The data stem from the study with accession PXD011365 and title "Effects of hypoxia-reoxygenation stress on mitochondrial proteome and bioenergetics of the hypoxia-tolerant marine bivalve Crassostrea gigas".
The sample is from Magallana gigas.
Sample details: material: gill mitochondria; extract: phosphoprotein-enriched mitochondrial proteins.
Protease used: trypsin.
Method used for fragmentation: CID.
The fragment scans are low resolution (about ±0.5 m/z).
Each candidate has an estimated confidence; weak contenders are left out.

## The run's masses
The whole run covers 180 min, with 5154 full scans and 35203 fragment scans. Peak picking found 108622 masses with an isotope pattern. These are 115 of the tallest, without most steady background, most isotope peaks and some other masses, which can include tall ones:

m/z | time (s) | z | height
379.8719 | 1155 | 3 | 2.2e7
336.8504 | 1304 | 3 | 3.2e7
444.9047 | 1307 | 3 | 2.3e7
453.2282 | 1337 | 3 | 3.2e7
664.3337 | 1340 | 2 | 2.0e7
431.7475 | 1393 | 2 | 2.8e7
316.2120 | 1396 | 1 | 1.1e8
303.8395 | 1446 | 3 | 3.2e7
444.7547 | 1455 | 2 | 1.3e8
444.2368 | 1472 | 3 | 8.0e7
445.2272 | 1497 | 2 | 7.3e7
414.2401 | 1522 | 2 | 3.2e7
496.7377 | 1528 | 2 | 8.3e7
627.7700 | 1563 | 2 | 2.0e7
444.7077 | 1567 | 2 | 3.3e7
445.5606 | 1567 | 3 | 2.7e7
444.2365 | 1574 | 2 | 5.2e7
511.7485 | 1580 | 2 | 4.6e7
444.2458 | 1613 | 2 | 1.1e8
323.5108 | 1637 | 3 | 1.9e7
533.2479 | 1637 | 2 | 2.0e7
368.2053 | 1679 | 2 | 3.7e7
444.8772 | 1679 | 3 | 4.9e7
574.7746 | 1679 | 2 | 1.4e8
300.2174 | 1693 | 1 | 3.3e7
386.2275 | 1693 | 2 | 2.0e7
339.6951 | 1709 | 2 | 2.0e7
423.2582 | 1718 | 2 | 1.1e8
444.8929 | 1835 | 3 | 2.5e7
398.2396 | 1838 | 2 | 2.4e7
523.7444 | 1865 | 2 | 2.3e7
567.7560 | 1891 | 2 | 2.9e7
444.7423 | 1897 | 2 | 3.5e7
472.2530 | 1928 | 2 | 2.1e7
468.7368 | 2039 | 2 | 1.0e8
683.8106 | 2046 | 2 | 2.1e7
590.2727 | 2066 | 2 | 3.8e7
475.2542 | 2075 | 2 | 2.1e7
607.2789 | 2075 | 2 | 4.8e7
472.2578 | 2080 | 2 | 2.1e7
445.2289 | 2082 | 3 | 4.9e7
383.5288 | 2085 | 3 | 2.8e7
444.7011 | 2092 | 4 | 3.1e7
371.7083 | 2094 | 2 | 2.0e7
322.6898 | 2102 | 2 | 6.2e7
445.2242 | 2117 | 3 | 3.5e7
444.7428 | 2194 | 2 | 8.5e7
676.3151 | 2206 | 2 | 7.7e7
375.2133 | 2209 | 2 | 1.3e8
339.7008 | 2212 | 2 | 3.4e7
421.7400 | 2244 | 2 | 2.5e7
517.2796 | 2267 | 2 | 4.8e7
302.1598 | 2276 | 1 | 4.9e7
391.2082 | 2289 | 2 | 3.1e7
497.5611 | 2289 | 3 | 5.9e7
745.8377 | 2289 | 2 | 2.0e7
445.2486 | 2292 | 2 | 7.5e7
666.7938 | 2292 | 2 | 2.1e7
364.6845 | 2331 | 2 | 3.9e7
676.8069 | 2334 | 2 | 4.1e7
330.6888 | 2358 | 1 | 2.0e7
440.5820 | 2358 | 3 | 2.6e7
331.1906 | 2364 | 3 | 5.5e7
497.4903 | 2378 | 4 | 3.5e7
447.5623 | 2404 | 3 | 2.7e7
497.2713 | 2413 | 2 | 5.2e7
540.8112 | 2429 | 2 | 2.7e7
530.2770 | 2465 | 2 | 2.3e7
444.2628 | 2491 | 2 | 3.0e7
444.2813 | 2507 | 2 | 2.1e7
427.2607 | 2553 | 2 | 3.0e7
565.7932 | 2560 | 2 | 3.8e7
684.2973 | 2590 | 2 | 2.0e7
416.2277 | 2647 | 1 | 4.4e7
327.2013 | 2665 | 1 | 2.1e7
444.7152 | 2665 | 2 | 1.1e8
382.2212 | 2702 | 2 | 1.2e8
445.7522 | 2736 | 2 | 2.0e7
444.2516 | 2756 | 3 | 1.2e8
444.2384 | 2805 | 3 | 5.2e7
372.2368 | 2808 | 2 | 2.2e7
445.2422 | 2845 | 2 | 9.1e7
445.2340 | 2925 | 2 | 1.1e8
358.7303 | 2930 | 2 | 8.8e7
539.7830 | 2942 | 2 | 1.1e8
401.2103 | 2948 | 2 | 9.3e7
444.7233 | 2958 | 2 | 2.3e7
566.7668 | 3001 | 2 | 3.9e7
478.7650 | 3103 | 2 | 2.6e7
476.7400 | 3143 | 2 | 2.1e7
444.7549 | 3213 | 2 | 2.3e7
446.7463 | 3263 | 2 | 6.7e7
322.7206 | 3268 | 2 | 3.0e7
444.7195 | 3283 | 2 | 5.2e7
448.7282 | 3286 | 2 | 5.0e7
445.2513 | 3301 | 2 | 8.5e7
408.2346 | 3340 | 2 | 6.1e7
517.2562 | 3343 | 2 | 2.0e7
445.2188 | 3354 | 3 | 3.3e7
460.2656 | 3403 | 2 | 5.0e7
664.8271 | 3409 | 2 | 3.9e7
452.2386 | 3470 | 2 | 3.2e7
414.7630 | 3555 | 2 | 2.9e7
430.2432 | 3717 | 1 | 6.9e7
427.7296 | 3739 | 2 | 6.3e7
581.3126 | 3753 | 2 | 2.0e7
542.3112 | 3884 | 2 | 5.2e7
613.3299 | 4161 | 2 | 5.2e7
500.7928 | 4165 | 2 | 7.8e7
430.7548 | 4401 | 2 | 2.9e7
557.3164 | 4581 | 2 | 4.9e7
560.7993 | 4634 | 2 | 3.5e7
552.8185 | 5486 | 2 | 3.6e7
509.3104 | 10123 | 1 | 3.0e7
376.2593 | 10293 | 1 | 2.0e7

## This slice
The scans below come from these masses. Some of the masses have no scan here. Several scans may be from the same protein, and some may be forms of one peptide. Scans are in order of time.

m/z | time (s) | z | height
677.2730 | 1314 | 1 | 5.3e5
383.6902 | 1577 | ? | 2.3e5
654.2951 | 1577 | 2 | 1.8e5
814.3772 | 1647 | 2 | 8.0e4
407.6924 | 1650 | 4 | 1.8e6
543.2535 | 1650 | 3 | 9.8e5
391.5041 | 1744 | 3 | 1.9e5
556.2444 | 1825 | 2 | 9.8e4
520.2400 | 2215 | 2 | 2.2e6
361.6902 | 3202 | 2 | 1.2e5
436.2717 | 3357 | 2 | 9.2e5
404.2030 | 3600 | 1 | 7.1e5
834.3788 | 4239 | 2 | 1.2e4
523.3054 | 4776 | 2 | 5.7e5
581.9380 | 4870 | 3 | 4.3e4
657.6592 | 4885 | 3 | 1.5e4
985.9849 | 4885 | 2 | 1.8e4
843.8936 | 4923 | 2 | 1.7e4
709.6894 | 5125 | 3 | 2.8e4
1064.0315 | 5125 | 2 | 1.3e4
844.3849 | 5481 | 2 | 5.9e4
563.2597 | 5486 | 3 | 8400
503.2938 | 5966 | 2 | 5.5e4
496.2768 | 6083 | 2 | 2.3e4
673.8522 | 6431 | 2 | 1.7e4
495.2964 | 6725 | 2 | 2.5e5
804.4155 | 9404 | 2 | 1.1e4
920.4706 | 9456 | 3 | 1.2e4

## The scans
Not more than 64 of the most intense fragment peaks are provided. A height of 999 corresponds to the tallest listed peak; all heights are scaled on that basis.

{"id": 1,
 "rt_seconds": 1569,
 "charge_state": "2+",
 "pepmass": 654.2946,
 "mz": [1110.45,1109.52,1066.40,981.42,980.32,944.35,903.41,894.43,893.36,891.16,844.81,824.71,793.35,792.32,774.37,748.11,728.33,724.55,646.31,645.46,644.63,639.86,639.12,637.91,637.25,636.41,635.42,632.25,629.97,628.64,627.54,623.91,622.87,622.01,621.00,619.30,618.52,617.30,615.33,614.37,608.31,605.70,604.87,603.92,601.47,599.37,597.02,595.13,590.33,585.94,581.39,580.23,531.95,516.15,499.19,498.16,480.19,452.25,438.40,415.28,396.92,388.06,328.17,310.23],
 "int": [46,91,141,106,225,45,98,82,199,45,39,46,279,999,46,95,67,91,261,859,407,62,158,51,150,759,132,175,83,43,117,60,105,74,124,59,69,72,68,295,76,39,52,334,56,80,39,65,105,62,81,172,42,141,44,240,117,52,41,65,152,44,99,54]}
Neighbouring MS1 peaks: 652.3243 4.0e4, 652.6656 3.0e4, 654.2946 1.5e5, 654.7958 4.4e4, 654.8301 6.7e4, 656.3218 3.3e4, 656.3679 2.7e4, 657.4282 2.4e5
Marked peaks:
mz,ion
452.25,y3 +YNR
580.23,y4 +Q
792.32,y6 +PD
396.92,y6++
893.36,y7 +T
980.32,y8 +S
1109.52,y9 +E
603.92,y10++ +P
328.17,b3 +TPE
415.28,b4 +S
516.15,b5 +T
728.33,b7 +PD
774.37,y6-H2O
310.23,b3-H2O
498.16,b5-H2O
645.46,prec-H2O++
499.19,b5-H2O M+1
581.39,y4 M+1
793.35,y6 M+1
894.43,y7 M+1
981.42,y8 M+1
1110.45,y9 M+1
Match: TPESTPDQYNR
ID confidence: very strong, 99%
Close rivals: none close
Source protein: RNA helicase (CGI_10020391, K1Q8C5, Magallana gigas)

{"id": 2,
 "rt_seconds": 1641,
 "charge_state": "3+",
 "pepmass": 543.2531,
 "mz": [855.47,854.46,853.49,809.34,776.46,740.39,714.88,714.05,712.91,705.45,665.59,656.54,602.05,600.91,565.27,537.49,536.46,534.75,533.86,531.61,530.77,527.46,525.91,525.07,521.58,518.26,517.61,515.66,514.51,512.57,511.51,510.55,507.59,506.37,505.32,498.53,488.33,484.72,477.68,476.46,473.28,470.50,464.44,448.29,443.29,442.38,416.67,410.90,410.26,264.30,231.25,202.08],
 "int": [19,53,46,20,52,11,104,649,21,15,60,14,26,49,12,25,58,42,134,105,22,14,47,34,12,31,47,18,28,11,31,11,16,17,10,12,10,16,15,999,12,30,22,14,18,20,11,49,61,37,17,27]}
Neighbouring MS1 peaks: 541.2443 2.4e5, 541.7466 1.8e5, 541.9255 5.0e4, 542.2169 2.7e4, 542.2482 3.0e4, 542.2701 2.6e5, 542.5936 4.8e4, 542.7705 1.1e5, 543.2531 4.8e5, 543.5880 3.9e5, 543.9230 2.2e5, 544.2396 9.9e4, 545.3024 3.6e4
Marked peaks:
mz,ion
264.30,y4++
536.46,y8++
665.59,y10++ +EE
714.05,y11++ +P
476.46,y11+++
202.08,b2 +SN
Match: SNPEEHDYEVRPR
ID confidence: very strong, 99%
Close rivals: none close
Source protein: Calpain catalytic domain-containing protein (A0A8W8M7F7, Magallana gigas)

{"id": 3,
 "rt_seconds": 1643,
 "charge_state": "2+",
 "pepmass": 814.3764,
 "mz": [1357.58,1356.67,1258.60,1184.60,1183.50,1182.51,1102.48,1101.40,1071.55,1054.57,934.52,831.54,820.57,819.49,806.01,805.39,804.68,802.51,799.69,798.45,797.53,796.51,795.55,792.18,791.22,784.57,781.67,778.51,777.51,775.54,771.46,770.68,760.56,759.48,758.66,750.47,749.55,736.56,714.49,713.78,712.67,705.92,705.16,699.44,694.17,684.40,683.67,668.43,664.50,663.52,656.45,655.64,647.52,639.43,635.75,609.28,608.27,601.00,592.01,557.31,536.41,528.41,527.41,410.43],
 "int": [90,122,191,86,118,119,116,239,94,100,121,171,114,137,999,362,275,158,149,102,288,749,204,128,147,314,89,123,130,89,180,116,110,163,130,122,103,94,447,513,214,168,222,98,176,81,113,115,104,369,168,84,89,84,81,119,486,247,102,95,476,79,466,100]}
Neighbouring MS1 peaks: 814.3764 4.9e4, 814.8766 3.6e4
Marked peaks:
mz,ion
527.41,y4
656.45,y5 +E
819.49,y6 +Y
934.52,y7 +D
1071.55,y8 +H
536.41,y8++
713.78,y11++ +PEE
557.31,b5
694.17,b6 +H
1101.40,b9 +DYE
1356.67,b11 +VR
639.43,y5-NH3
1054.57,y8-NH3
791.22,b7-H2O
601.00,y9++ or b10++
1182.51,b10-H2O or y9-H2O
805.39,prec-H2O++
528.41,y4 M+1
1102.48,b9 M+1
1357.58,b11 M+1
Match: SNPEEHDYEVRPR
ID confidence: very strong, 99%
Close rivals: none close
Source protein: Calpain catalytic domain-containing protein (A0A8W8M7F7, Magallana gigas)

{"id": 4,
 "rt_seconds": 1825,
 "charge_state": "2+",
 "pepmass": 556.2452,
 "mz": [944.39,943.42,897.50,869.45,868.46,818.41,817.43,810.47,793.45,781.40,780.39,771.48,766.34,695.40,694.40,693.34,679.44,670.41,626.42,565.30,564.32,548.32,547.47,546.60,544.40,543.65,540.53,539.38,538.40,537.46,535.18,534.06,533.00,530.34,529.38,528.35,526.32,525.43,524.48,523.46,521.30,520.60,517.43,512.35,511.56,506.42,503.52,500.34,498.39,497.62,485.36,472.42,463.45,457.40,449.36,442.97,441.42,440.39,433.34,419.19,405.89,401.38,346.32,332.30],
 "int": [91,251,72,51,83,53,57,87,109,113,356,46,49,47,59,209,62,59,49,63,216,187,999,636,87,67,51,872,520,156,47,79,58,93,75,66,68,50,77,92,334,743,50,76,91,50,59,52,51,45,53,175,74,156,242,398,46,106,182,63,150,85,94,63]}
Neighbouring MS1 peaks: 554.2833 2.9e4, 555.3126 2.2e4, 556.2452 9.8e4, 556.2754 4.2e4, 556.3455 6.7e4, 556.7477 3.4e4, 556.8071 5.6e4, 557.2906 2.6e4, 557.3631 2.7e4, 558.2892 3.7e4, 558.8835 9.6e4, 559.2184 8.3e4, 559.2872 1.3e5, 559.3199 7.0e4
Marked peaks:
mz,ion
346.32,y3 +GNR
433.34,y4 +S
564.32,y5 +M
693.34,y6 +E
780.39,y7 +S
943.42,y8 +Y
472.42,y8++
520.60,y9++ +P
332.30,b3 +APY
419.19,b4 +S
679.44,b6 +EM
766.34,b7 +S
401.38,b4-H2O
530.34,b5-H2O
547.47,prec-H2O++
565.30,y5 M+1
694.40,y6 M+1
781.40,y7 M+1
944.39,y8 M+1
Match: APYSEMSGNR
ID confidence: very strong, 99%
Close rivals: none close
Source protein: RNA helicase (CGI_10020391, K1Q8C5, Magallana gigas)

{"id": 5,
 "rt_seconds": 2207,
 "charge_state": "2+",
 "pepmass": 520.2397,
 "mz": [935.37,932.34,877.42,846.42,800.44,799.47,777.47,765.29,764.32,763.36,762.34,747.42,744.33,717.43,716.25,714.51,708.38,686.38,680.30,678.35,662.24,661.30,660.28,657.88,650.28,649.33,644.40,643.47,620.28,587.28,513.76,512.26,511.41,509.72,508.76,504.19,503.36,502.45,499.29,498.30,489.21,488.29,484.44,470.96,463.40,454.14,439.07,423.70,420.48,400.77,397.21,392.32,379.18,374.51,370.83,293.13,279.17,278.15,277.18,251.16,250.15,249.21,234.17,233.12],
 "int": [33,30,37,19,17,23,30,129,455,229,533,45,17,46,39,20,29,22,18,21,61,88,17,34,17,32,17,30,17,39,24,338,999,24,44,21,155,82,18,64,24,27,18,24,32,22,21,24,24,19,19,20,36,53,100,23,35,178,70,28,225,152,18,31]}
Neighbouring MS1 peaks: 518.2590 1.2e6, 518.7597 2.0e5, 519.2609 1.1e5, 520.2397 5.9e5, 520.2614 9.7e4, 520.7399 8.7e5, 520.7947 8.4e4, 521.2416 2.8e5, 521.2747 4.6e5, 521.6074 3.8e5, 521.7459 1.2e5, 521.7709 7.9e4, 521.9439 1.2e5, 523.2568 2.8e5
Marked peaks:
mz,ion
397.21,y3 +YSK
498.30,y4 +T
661.30,y5 +Y
762.34,y6 +T
278.15,b2 +NY
250.15,a2
511.41,prec-H2O++
499.29,y4 M+1
763.36,y6 M+1
Match: NYTYTYSK
ID confidence: very strong, 99%
Close rivals: none close
Source protein: Calpain catalytic domain-containing protein (A0A8W8M7F7, Magallana gigas)

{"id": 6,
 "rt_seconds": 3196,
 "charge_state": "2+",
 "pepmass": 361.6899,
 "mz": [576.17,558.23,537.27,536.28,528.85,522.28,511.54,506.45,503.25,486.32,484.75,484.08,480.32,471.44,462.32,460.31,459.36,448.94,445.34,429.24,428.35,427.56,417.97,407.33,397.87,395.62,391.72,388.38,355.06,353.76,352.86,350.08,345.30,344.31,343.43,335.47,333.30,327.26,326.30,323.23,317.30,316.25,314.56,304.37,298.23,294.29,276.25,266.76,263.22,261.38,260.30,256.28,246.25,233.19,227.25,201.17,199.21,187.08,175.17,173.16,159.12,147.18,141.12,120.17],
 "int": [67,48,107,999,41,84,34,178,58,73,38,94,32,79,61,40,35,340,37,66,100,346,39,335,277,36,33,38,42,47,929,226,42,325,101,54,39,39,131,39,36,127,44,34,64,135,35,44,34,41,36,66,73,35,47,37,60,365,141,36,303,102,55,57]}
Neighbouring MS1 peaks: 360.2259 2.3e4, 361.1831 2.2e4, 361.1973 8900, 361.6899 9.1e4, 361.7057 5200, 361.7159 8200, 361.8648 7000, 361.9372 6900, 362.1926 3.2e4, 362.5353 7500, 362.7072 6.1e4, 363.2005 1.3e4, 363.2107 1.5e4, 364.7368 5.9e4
Marked peaks: -
Match: none found

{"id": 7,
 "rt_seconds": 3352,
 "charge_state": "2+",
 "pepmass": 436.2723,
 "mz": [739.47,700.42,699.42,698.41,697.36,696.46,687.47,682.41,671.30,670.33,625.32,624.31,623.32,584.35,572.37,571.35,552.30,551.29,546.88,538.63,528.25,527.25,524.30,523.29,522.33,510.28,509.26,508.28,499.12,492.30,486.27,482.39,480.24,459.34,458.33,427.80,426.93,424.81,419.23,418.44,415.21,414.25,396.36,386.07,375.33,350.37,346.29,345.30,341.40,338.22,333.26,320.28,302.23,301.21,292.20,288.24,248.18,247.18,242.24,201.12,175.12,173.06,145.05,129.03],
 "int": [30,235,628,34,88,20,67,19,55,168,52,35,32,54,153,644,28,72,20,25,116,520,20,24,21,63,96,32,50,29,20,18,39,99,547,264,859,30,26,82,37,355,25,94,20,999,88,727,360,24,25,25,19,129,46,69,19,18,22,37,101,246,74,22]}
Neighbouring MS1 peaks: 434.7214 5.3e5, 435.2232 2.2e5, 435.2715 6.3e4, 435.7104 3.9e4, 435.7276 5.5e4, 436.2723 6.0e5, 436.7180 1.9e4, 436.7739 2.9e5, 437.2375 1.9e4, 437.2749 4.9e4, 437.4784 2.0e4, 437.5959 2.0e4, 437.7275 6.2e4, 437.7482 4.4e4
Marked peaks:
mz,ion
175.12,y1 +R
288.24,y2 +I
345.30,y3 +G
458.33,y4 +L
571.35,y5 +I
699.42,y6 +Q
350.37,y6++
386.07,y7++ +A
173.06,b2 +TA
301.21,b3 +Q
414.25,b4 +I
527.25,b5 +L
584.35,b6 +G
697.36,b7 +I
682.41,y6-NH3
509.26,b5-H2O
145.05,a2
426.93,prec-H2O++
415.21,b4 M+1
459.34,y4 M+1
528.25,b5 M+1
572.37,y5 M+1
698.41,b7 M+1
700.42,y6 M+1
Match: TAQILGIR
ID confidence: very strong, 99%
Close rivals: none close
Source protein: Calpain catalytic domain-containing protein (A0A8W8M7F7, Magallana gigas)

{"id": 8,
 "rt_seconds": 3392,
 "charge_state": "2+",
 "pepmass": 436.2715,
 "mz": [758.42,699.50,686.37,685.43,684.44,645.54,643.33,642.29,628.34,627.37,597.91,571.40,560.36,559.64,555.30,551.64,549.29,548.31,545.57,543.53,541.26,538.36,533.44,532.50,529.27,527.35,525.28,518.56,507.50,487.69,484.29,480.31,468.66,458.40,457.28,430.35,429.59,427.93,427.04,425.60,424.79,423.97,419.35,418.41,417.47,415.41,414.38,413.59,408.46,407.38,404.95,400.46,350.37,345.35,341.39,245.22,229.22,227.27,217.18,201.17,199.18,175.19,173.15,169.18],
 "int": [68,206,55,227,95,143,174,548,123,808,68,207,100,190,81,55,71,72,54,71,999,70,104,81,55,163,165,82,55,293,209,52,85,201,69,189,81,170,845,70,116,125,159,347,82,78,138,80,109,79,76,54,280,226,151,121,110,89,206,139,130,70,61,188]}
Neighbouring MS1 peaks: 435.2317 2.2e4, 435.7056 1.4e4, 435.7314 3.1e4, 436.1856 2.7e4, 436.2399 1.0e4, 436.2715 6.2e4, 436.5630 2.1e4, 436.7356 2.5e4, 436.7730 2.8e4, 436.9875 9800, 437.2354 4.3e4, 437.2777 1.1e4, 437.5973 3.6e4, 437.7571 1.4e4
The same precursor as scan 7. Shared peaks include scan 7's b4, b5, y1, y3, y4, y5, y6 and y6++.
Marked peaks:
mz,ion
175.19,y1 +R
345.35,y3 +GI
458.40,y4 +L
571.40,y5 +I
699.50,y6 +Q
350.37,y6++
173.15,b2 +TA
414.38,b4 +QI
527.35,b5 +L
427.04,prec-H2O++
Match: TAQILGIR
ID confidence: strong, 95%
Close rivals: none close
Source protein: Calpain catalytic domain-containing protein (A0A8W8M7F7, Magallana gigas)

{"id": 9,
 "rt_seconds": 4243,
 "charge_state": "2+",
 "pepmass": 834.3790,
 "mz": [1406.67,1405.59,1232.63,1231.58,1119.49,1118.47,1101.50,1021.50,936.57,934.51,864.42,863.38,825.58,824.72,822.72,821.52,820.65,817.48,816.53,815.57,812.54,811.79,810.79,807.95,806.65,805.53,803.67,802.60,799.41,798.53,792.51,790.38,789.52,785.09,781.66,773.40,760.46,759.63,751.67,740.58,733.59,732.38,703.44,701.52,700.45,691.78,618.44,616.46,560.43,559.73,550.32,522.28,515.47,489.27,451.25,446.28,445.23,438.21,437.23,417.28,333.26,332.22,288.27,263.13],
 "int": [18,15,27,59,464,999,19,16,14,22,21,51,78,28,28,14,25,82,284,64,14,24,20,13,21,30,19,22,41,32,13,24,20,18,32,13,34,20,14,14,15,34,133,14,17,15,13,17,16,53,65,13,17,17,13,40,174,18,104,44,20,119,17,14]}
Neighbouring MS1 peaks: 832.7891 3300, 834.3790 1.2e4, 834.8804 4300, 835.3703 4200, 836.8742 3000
Marked peaks:
mz,ion
489.27,y4
732.38,y6 +NE
863.38,y7 +M
934.51,y8 +A
1118.47,y10 +PS
559.73,y10++
1231.58,y11 +I
703.44,y12++ +C(pam)
437.23,b3 +YVC(pam)
550.32,b4 +I
805.53,b7 +PSA
825.58,prec-H2O++
438.21,b3 M+1
864.42,y7 M+1
1119.49,y10 M+1
1232.63,y11 M+1
Match: YVC(pam)IPSAMNEGQER
ID confidence: strong, 90%
Close rivals: none close
Source protein: Calpain catalytic domain-containing protein (A0A8W8M7F7, Magallana gigas)

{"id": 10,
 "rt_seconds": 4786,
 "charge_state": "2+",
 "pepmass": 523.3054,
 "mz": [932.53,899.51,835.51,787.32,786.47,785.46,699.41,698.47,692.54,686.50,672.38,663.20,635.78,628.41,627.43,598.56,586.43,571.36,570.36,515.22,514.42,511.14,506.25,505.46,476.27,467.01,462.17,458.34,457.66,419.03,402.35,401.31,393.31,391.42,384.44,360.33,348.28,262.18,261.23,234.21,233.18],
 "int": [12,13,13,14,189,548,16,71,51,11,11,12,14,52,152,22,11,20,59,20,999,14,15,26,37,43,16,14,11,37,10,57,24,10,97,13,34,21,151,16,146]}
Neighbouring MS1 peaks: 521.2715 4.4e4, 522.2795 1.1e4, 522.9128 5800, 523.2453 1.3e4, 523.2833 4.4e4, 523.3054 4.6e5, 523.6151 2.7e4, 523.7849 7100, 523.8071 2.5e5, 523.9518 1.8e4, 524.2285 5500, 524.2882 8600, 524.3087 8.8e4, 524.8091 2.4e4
Marked peaks:
mz,ion
570.36,y6
627.43,y7 +G
698.47,y8 +A
785.46,y9 +S
393.31,y9++
467.01,y10++ +F
261.23,b2 +LF
348.28,b3 +S
476.27,b5 +AG
899.51,b10
384.44,y9-H2O++
401.31,b4-H2O
233.18,a2
514.42,prec-H2O++
402.35,b4-H2O M+1
571.36,y6 M+1
628.41,y7 M+1
699.41,y8 M+1
786.47,y9 M+1
Match: LFSAGPLGGVK
ID confidence: very strong, 99%
Close rivals: none close
Source protein: Calpain catalytic domain-containing protein (A0A8W8M7F7, Magallana gigas)

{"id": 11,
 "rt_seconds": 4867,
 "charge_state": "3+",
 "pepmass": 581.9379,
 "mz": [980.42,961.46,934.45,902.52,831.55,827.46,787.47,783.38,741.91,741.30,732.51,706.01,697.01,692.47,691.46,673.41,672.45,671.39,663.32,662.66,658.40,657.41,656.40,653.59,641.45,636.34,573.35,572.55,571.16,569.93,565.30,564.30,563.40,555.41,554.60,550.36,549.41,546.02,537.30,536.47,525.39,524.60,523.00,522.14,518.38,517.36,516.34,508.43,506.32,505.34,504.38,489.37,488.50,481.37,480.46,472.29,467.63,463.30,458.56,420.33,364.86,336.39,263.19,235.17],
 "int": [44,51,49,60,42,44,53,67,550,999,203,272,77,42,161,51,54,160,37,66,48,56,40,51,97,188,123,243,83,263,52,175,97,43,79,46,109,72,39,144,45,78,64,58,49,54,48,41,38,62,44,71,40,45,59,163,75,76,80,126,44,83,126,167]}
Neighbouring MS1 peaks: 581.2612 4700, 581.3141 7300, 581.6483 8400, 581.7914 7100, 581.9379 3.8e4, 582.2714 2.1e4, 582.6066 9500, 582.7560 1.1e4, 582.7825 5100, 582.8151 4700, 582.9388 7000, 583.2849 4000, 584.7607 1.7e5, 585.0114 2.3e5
Marked peaks:
mz,ion
420.33,y4
549.41,y5 +E
636.34,y6 +S
783.38,y7 +F
641.45,y11++
463.30,b4
961.46,b8
691.46,b12++
741.91,b13++ +T
671.39,b6-NH3
472.29,b8-H2O++
563.40,a5
550.36,y5 M+1
672.45,b6-NH3 M+1
Match: EFADKPC(cam)LFSEGTSR
ID confidence: very strong, 99%
Close rivals: none close
Source protein: a variant or close relative of Calpain catalytic domain-containing protein (A0A8W8M7F7, Magallana gigas)

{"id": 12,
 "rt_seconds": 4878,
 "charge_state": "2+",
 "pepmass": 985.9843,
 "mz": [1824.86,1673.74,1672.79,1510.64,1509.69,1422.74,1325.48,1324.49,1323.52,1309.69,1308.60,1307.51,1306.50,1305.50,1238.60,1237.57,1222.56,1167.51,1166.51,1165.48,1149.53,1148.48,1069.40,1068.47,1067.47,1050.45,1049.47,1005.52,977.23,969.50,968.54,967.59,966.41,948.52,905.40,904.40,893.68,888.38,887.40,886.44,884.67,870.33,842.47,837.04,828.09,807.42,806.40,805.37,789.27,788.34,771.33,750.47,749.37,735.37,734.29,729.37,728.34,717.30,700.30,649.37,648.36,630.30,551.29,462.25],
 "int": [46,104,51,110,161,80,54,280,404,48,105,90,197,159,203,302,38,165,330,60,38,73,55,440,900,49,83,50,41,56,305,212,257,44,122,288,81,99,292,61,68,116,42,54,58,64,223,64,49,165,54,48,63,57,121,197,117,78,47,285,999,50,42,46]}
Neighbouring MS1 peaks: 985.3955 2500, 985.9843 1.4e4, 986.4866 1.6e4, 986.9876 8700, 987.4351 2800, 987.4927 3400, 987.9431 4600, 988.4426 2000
Marked peaks:
mz,ion
551.29,y5
648.36,y6 +P
749.37,y7 +T
806.40,y8 +G
966.41,y9 +C(cam)
1067.47,y10 +T
1166.51,y11 +V
1237.57,y12 +A
1308.60,y13 +A
1422.74,y14 +N
1509.69,y15 +S
1672.79,y16 +Y
837.04,y16++
893.68,y17++ +L
462.25,b4
734.29,b7 +SNA
805.37,b8 +A
904.40,b9 +V
1005.52,b10 +T
1165.48,b11 +C(cam)
1222.56,b12 +G
1323.52,b13 +T
1824.86,b18
630.30,y6-H2O
948.52,y9-H2O
1049.47,y10-H2O
717.30,b7-NH3
886.44,b9-H2O
887.40,b9-NH3
1305.50,b13-H2O
1306.50,b13-NH3
788.34,b8-NH3 or y8-H2O
649.37,y6 M+1
735.37,b7 M+1
807.42,y8 M+1
888.38,b9-NH3 M+1
905.40,b9 M+1
1068.47,y10 M+1
1167.51,y11 M+1
1238.60,y12 M+1
1307.51,b13-NH3 M+1
1309.69,y13 M+1
1324.49,b13 M+1
1510.64,y15 M+1
Match: NALYSNAAVTC(cam)GTPGTFVK
ID confidence: very strong, 99%
Close rivals: none close
Source protein: Calpain catalytic domain-containing protein (A0A8W8M7F7, Magallana gigas)

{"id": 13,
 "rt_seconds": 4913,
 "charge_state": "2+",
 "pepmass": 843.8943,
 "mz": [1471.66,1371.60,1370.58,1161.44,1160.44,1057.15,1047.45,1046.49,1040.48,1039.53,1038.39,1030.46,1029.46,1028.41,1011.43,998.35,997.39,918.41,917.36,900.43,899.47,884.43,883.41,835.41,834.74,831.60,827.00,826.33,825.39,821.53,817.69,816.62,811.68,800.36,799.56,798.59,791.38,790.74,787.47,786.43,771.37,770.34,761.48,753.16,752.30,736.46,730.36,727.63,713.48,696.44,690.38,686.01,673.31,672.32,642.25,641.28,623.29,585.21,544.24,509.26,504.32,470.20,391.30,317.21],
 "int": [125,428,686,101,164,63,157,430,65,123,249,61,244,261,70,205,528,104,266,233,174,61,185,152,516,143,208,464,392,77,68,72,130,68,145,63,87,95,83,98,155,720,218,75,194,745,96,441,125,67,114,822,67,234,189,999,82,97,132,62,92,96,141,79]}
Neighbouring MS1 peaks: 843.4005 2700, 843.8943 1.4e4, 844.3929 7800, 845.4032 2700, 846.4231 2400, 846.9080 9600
Marked peaks:
mz,ion
544.24,y4
641.28,y5 +P
770.34,y6 +E
883.41,y7 +I
997.39,y8 +N
1160.44,y9 +Y
1370.58,y11 +PL
686.01,y11++
1471.66,y12 +T
736.46,y12++
317.21,b3 +SQT
690.38,b6 +PLY
917.36,b8 +NI
1046.49,b9 +E
623.29,y5-H2O
752.30,y6-H2O
791.38,y13-H2O++
509.26,b5-H2O
672.32,b6-H2O
786.43,b7-H2O
899.47,b8-H2O
900.43,b8-NH3
1028.41,b9-H2O
834.74,prec-H2O++
642.25,y5 M+1
753.16,y6-H2O M+1
771.37,y6 M+1
884.43,y7 M+1
918.41,b8 M+1
998.35,y8 M+1
1047.45,b9 M+1
1161.44,y9 M+1
1371.60,y11 M+1
Match: SQTPLYNIEPHQME
ID confidence: very strong, 99%
Close rivals: none close
Source protein: Calpain catalytic domain-containing protein (A0A8W8M7F7, Magallana gigas)

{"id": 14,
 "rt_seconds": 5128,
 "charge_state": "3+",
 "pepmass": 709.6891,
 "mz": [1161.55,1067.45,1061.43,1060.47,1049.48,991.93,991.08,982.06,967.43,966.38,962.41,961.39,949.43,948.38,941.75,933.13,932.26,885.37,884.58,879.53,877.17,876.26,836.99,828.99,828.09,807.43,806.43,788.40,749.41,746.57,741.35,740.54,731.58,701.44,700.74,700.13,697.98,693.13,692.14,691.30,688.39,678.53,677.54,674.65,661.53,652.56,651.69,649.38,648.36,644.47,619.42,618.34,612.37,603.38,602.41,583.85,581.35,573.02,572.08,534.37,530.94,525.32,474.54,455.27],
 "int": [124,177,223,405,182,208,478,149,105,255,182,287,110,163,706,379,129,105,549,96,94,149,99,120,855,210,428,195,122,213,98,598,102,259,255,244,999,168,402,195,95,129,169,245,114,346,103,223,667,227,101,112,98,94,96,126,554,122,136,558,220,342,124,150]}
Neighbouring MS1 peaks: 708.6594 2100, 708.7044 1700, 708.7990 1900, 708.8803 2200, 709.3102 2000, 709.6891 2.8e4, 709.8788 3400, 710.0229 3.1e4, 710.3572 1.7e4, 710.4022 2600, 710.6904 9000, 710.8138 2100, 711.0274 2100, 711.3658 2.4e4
Relative to scan 12, the neutral mass is about 156.09 Da heavier. Recurring here: that scan's y6, y7, y8, y9, y10 and y16++. Shifted by that mass: scan 12's b4 to 618.34 (b5 here), b8 to 961.39 (b9 here), b9 to 1060.47 (b10 here), b10 to 1161.55 (b11 here).
Marked peaks:
mz,ion
648.36,y6
749.41,y7 +T
806.43,y8 +G
966.38,y9 +C(cam)
1067.45,y10 +T
534.37,y10++
583.85,y11++ +V
836.99,y16++
455.27,b4
618.34,b5 +Y
961.39,b9
1060.47,b10 +V
530.94,b10++
1161.55,b11 +T
581.35,b11++
661.53,b12++ +C(cam)
740.54,b14++ +GT
941.75,b18++
991.08,b19++ +V
788.40,y8-H2O
948.38,y9-H2O
982.06,b19-H2O++
649.38,y6 M+1
807.43,y8 M+1
962.41,b9 M+1
967.43,y9 M+1
1061.43,b10 M+1
Match: RNALYSNAAVTC(cam)GTPGTFVK
ID confidence: strong, 90%
Close rivals: none close
Source protein: Calpain catalytic domain-containing protein (A0A8W8M7F7, Magallana gigas)

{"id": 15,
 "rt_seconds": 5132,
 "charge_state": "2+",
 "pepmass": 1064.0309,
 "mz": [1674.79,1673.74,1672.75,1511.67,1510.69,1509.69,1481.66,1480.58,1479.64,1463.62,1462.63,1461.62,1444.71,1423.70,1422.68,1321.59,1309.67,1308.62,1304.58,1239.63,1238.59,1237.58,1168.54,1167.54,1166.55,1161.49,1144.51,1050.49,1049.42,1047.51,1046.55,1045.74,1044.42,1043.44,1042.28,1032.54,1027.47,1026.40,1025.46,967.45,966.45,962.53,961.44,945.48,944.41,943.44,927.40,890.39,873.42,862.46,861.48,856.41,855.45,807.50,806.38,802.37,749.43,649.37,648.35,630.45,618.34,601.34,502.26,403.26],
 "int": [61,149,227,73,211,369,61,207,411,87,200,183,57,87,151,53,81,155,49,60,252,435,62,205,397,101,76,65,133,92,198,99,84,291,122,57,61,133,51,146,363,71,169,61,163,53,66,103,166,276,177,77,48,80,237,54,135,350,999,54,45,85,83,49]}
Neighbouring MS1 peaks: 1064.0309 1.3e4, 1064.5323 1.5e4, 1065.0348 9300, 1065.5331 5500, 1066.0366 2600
The same neutral mass as scan 14, in a different charge state and at about the same time. Shared peaks include scan 14's b5, b9, b11, y6, y7, y8 and y9.
Marked peaks:
mz,ion
648.35,y6
749.43,y7 +T
806.38,y8 +G
966.45,y9 +C(cam)
1166.55,y11 +VT
1237.58,y12 +A
1308.62,y13 +A
1422.68,y14 +N
1509.69,y15 +S
1672.75,y16 +Y
618.34,b5
890.39,b8 +SNA
961.44,b9 +A
1161.49,b11 +VT
1321.59,b12 +C(cam)
1479.64,b14 +GT
630.45,y6-H2O
1049.42,y10-H2O
601.34,b5-NH3
802.37,b7-NH3
873.42,b8-NH3
943.44,b9-H2O
944.41,b9-NH3
1043.44,b10-NH3
1144.51,b11-NH3
1304.58,b12-NH3
1461.62,b14-H2O
1462.63,b14-NH3
862.46,a8
1032.54,a10
649.37,y6 M+1
807.50,y8 M+1
945.48,b9-NH3 M+1
962.53,b9 M+1
967.45,y9 M+1
1044.42,b10-NH3 M+1
1167.54,y11 M+1
1238.59,y12 M+1
1309.67,y13 M+1
1423.70,y14 M+1
1463.62,b14-NH3 M+1
1480.58,b14 M+1
1510.69,y15 M+1
1673.74,y16 M+1
Match: RNALYSNAAVTC(cam)GTPGTFVK
ID confidence: very strong, 99%
Close rivals: none close
Source protein: Calpain catalytic domain-containing protein (A0A8W8M7F7, Magallana gigas)

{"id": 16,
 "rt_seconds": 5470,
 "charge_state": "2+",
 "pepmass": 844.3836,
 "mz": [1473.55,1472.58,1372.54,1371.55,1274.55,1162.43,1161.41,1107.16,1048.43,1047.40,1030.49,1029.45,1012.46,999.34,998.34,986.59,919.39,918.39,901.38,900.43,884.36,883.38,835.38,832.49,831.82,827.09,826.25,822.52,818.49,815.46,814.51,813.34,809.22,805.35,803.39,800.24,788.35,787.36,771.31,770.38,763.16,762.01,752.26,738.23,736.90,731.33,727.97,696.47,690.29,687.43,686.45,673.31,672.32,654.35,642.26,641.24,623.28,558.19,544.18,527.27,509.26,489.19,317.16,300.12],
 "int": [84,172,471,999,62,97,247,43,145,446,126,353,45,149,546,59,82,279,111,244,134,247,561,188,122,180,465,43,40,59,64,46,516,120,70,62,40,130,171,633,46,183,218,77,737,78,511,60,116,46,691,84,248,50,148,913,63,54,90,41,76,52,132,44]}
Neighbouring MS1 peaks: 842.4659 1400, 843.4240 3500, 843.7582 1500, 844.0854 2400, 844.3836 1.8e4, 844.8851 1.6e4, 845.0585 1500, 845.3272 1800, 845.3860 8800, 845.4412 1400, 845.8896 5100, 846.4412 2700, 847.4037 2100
Marked peaks:
mz,ion
544.18,y4
641.24,y5 +P
770.38,y6 +E
883.38,y7 +I
998.34,y8 +D
1161.41,y9 +Y
1274.55,y10 +L
1371.55,y11 +P
686.45,y11++
1472.58,y12 +T
736.90,y12++
317.16,b3 +SQT
527.27,b5 +PL
690.29,b6 +Y
805.35,b7 +D
918.39,b8 +I
1047.40,b9 +E
623.28,y5-H2O
752.26,y6-H2O
727.97,y12-H2O++
300.12,b3-NH3
509.26,b5-H2O
672.32,b6-H2O
787.36,b7-H2O
900.43,b8-H2O
1029.45,b9-H2O
835.38,prec-H2O++
642.26,y5 M+1
771.31,y6 M+1
884.36,y7 M+1
919.39,b8 M+1
999.34,y8 M+1
1030.49,b9-H2O M+1
1048.43,b9 M+1
1162.43,y9 M+1
1372.54,y11 M+1
1473.55,y12 M+1
Match: SQTPLYDIEPHQME
ID confidence: very strong, 99%
Close rivals: none close
Source protein: Calpain catalytic domain-containing protein (A0A8W8M7F7, Magallana gigas) (or a close relative)

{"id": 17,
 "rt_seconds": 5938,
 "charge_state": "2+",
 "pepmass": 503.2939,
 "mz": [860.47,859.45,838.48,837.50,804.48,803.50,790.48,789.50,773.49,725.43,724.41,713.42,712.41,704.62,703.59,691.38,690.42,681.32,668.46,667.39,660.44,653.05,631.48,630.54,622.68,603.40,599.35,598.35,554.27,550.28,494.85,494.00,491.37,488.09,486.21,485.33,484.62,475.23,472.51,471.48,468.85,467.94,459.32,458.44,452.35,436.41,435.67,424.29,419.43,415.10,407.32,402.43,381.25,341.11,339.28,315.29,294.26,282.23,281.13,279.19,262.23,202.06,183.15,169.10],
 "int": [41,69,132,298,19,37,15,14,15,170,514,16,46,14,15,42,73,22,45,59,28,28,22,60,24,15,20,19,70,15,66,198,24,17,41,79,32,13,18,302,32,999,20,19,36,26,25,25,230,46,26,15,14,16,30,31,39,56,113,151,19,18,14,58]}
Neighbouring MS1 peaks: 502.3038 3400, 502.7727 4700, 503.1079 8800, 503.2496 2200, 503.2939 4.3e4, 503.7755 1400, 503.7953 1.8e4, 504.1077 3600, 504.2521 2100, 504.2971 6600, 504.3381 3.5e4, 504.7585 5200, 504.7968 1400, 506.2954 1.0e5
Marked peaks:
mz,ion
294.26,y2 +FK
407.32,y3 +L
554.27,y4 +M(ox)
667.39,y5 +L
724.41,y6 +G
837.50,y7 +I
419.43,y7++
467.94,y8++ +P
169.10,b2 +AP
282.23,b3 +I
339.28,b4 +G
452.35,b5 +L
599.35,b6 +M(ox)
712.41,b7 +L
859.45,b8 +F
424.29,a5
494.00,prec-H2O++
713.42,b7 M+1
725.43,y6 M+1
838.48,y7 M+1
860.47,b8 M+1
Match: APIGLM(ox)LFK
ID confidence: very strong, 99%
Close rivals: none close
Source protein: Calpain catalytic domain-containing protein (A0A8W8M7F7, Magallana gigas)

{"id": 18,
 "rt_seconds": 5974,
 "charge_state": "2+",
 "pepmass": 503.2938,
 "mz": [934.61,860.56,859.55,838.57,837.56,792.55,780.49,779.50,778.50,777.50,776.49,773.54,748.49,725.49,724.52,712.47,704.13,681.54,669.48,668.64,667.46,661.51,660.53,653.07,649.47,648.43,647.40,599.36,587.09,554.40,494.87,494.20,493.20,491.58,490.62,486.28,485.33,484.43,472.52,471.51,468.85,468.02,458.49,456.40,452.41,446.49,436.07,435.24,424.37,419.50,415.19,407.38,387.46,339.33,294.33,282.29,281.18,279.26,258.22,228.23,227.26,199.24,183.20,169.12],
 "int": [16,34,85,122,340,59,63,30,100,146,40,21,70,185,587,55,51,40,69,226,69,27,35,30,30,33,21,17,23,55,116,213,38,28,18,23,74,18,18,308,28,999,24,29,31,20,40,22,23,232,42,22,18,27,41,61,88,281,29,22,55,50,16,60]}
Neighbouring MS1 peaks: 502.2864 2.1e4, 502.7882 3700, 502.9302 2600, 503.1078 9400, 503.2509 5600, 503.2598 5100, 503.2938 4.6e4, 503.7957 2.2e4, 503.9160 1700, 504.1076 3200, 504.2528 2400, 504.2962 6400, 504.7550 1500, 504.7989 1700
The same precursor as scan 17. Recurring here: scan 17's y2, y3, y4, y5, y6, y7, y7++ and y8++.
Marked peaks:
mz,ion
294.33,y2 +FK
407.38,y3 +L
554.40,y4 +M(ox)
667.46,y5 +L
724.52,y6 +G
837.56,y7 +I
419.50,y7++
934.61,y8 +P
468.02,y8++
169.12,b2 +AP
282.29,b3 +I
339.33,b4 +G
452.41,b5 +L
599.36,b6 +M(ox)
712.47,b7 +L
859.55,b8 +F
424.37,a5
494.20,prec-H2O++
725.49,y6 M+1
838.57,y7 M+1
860.56,b8 M+1
Match: APIGLM(ox)LFK
ID confidence: very strong, 99%
Close rivals: none close
Source protein: Calpain catalytic domain-containing protein (A0A8W8M7F7, Magallana gigas)

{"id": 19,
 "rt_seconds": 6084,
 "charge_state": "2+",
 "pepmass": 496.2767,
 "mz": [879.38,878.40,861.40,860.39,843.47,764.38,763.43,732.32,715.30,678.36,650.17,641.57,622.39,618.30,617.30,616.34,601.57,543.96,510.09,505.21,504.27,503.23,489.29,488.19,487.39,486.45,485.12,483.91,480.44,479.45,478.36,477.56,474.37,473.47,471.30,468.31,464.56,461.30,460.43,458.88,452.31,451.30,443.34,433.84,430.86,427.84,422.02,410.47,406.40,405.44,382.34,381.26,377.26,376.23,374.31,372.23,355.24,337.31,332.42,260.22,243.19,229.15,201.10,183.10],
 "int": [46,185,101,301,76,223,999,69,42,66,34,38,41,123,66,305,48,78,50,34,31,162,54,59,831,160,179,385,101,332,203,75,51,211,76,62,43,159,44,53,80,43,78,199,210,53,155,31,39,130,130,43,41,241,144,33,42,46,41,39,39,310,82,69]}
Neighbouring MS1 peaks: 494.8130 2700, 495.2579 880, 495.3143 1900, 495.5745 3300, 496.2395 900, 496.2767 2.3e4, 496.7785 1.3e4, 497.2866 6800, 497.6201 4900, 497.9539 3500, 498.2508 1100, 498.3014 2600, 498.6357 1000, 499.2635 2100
Marked peaks:
mz,ion
260.22,y2 +KL
374.31,y3 +N
503.23,y4 +E
616.34,y5 +L
763.43,y6 +F
382.34,y6++
878.40,y7 +D
229.15,b2 +ID
376.23,b3 +F
489.29,b4 +L
618.30,b5 +E
732.32,b6 +N
860.39,b7 +K
471.30,b4-H2O
715.30,b6-NH3
843.47,b7-NH3
201.10,a2
461.30,a4
430.86,b7++ or y7-H2O++
487.39,prec-H2O++
377.26,b3 M+1
504.27,y4 M+1
617.30,y5 M+1
764.38,y6 M+1
879.38,y7 M+1
Match: IDFLENKL
ID confidence: very strong, 98%
Close rivals: none close
Source protein: Heat shock 70 kDa protein 12A (CGI_10024910, K1QW50, Magallana gigas)

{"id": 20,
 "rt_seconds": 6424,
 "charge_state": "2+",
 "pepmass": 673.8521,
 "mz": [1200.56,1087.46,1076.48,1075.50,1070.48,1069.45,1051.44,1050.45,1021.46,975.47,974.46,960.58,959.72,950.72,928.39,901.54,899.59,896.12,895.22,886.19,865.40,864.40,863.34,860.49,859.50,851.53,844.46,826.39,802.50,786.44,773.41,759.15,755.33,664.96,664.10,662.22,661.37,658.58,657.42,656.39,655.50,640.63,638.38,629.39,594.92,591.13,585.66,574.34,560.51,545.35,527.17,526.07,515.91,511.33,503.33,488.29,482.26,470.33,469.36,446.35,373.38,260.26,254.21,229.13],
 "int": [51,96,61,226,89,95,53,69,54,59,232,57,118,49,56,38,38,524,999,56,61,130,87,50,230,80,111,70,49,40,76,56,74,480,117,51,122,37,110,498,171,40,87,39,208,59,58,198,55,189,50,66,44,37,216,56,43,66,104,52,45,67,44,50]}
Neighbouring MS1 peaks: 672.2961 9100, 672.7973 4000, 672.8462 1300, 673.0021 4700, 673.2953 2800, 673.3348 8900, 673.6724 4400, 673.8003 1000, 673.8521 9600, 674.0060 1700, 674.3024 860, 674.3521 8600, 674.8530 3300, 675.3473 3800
Marked peaks:
mz,ion
260.26,y2 +LK
446.35,y3 +W
503.33,y4 +G
574.34,y5 +A
802.50,y7 +EV
859.50,y8 +G
974.46,y9 +D
1075.50,y10 +T
594.92,y11++ +L
638.38,y12++ +S
488.29,b5
545.35,b6 +G
773.41,b8 +EV
844.46,b9 +A
901.54,b10 +G
1087.46,b11 +W
1200.56,b12 +L
254.21,b3-H2O
755.33,b8-H2O
826.39,b9-H2O
1069.45,b11-H2O
656.39,b7-H2O or y6-NH3
664.96,prec-H2O++
860.49,y8 M+1
975.47,y9 M+1
1076.48,y10 M+1
Match: ASLTDGEVAGWLK
ID confidence: very strong, 99%
Close rivals: none close
Source protein: EF-hand domain-containing protein (A0A8W8LHV3, Magallana gigas)

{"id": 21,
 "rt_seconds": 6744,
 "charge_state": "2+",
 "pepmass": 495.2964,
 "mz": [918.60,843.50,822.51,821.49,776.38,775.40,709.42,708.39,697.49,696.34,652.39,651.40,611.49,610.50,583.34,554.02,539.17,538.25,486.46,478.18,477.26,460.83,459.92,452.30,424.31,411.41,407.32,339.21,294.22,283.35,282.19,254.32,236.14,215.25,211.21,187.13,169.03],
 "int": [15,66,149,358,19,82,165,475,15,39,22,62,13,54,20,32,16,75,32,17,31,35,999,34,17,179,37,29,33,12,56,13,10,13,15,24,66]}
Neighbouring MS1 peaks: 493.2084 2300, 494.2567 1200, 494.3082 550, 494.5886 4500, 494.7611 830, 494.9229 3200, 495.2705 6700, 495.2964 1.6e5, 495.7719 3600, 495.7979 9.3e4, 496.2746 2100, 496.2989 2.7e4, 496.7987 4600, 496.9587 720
Compared with scan 18, the neutral mass is about 15.99 Da lighter. The peaks in common include that scan's b2, b3, b4, b5, y2 and y3. Moved by the same mass: that scan's b6 to 583.34, b7 to 696.34, b8 to 843.50, y4 to 538.25, y5 to 651.40.
Marked peaks:
mz,ion
294.22,y2 +FK
407.32,y3 +L
538.25,y4 +M
651.40,y5 +L
708.39,y6 +G
821.49,y7 +I
411.41,y7++
459.92,y8++ +P
169.03,b2 +AP
282.19,b3 +I
339.21,b4 +G
452.30,b5 +L
583.34,b6 +M
696.34,b7 +L
843.50,b8 +F
486.46,prec-H2O++
539.17,y4 M+1
652.39,y5 M+1
697.49,b7 M+1
709.42,y6 M+1
822.51,y7 M+1
Match: APIGLMLFK
ID confidence: very strong, 99%
Close rivals: none close
Source protein: Calpain catalytic domain-containing protein (A0A8W8M7F7, Magallana gigas)

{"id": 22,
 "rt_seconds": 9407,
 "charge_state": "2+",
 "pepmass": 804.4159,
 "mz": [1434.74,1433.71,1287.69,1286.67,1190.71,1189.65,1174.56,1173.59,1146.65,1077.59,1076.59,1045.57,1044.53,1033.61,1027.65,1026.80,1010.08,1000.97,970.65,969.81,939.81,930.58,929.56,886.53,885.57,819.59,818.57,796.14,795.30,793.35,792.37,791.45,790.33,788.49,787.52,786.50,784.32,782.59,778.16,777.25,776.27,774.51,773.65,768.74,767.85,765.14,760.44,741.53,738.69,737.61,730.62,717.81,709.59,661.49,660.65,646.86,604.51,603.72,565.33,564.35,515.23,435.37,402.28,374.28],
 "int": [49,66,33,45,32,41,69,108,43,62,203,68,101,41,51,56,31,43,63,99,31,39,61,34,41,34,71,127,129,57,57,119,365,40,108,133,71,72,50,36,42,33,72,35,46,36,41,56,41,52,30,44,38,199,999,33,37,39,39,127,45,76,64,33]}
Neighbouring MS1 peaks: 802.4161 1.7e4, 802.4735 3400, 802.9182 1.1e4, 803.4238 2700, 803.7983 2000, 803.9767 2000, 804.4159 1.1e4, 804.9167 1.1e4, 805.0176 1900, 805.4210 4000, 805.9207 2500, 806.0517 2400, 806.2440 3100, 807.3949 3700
Marked peaks:
mz,ion
435.37,y3 +IFR
564.35,y4 +E
790.33,y6 +PE
660.65,y10++
402.28,b3 +(ac)-MDI
515.23,b4 +L
818.57,b6 +FR
1044.53,b8 +PE
1173.59,b9 +E
1286.67,b10 +I
1433.71,b11 +F
929.56,y7-NH3
1076.59,y8-NH3
1189.65,y9-NH3
374.28,a3
795.30,prec-H2O++
565.33,y4 M+1
791.45,y6 M+1
819.59,b6 M+1
930.58,y7-NH3 M+1
1045.57,b8 M+1
1077.59,y8-NH3 M+1
1174.56,b9 M+1
1190.71,y9-NH3 M+1
1287.69,b10 M+1
Match: (ac)-MDILFRPEEIFR
ID confidence: very strong, 99%
Close rivals: none close
Source protein: Calpain catalytic domain-containing protein (A0A8W8M7F7, Magallana gigas)

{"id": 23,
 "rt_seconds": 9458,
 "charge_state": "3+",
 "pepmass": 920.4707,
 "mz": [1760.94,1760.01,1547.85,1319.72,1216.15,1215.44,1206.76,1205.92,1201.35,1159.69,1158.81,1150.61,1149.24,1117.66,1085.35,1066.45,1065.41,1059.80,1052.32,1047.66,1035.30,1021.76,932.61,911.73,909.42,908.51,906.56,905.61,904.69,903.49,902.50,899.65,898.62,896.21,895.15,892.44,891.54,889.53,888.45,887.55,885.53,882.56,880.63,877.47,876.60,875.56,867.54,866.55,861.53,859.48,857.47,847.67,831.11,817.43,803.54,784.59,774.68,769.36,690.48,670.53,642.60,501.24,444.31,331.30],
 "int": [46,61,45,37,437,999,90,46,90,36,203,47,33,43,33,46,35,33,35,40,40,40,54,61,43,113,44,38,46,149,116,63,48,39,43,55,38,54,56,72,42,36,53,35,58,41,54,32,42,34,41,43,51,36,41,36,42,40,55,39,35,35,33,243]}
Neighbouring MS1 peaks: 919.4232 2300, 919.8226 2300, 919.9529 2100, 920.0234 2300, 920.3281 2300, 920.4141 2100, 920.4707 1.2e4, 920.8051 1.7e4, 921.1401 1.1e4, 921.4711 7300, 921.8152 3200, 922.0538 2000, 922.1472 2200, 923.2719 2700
Marked peaks:
mz,ion
331.30,y3 +PSK
887.55,y8
857.47,y16++
1085.35,y20++
1149.24,y21++ +Q
690.48,b6
803.54,b7 +L
932.61,b8 +E
1117.66,b10 +NA
1319.72,b12 +SD
1547.85,b14 +DI
774.68,b14++
831.11,b15++ +L
1760.01,b16 +V
880.63,b16++
1158.81,b21++
1215.44,b22++ +I
1760.94,b16 M+1
Match: ADLYQVLENASDDILVLQEEGIPSK
ID confidence: strong, 90%
Close rivals: none close
Source protein: Calpain catalytic domain-containing protein (A0A8W8M7F7, Magallana gigas) (or a close relative)

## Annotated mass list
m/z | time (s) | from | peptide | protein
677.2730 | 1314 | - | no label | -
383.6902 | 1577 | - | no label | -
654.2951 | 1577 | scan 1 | TPESTPDQYNR | RNA helicase (K1Q8C5)
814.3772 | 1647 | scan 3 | SNPEEHDYEVRPR | Calpain catalytic domain-containing protein (A0A8W8M7F7)
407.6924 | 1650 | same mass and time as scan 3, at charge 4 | SNPEEHDYEVRPR | Calpain catalytic domain-containing protein (A0A8W8M7F7)
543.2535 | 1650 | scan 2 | SNPEEHDYEVRPR | Calpain catalytic domain-containing protein (A0A8W8M7F7)
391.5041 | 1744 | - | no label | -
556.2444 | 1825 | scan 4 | APYSEMSGNR | RNA helicase (K1Q8C5)
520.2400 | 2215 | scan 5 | NYTYTYSK | Calpain catalytic domain-containing protein (A0A8W8M7F7)
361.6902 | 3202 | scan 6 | no label | -
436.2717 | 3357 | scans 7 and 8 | TAQILGIR | Calpain catalytic domain-containing protein (A0A8W8M7F7)
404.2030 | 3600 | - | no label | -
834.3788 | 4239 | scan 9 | YVC(pam)IPSAMNEGQER | Calpain catalytic domain-containing protein (A0A8W8M7F7)
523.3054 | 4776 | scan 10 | LFSAGPLGGVK | Calpain catalytic domain-containing protein (A0A8W8M7F7)
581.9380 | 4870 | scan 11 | EFADKPC(cam)LFSEGTSR | a variant or close relative of Calpain catalytic domain-containing protein (A0A8W8M7F7)
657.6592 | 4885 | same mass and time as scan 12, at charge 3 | NALYSNAAVTC(cam)GTPGTFVK | Calpain catalytic domain-containing protein (A0A8W8M7F7)
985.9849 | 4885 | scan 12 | NALYSNAAVTC(cam)GTPGTFVK | Calpain catalytic domain-containing protein (A0A8W8M7F7)
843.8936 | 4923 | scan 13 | SQTPLYNIEPHQME | Calpain catalytic domain-containing protein (A0A8W8M7F7)
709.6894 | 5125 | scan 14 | RNALYSNAAVTC(cam)GTPGTFVK | Calpain catalytic domain-containing protein (A0A8W8M7F7)
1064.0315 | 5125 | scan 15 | RNALYSNAAVTC(cam)GTPGTFVK | Calpain catalytic domain-containing protein (A0A8W8M7F7)
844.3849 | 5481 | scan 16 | SQTPLYDIEPHQME | Calpain catalytic domain-containing protein (A0A8W8M7F7) (or a close relative)
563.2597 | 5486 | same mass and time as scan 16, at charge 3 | SQTPLYDIEPHQME | Calpain catalytic domain-containing protein (A0A8W8M7F7) (or a close relative)
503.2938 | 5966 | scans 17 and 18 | APIGLM(ox)LFK | Calpain catalytic domain-containing protein (A0A8W8M7F7)
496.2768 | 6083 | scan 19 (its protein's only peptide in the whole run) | IDFLENKL | Heat shock 70 kDa protein 12A (K1QW50) (rests on one peptide)
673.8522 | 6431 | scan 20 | ASLTDGEVAGWLK | EF-hand domain-containing protein (A0A8W8LHV3)
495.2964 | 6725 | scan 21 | APIGLMLFK | Calpain catalytic domain-containing protein (A0A8W8M7F7)
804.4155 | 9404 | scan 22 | (ac)-MDILFRPEEIFR | Calpain catalytic domain-containing protein (A0A8W8M7F7)
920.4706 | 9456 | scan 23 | ADLYQVLENASDDILVLQEEGIPSK | Calpain catalytic domain-containing protein (A0A8W8M7F7) (or a close relative)

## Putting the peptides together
- Scans 1 and 4: 2 peptides of RNA helicase (CGI_10020391, K1Q8C5, Magallana gigas). These scans cover residues 935-944 and 1026-1036 of its 1146 residues.
- Scans 2, 3, 5, 7, 8, 9, 10, 11, 12, 13, 14, 15, 16, 17, 18, 21, 22 and 23: 13 peptides of Calpain catalytic domain-containing protein (A0A8W8M7F7, Magallana gigas) or of its close relatives.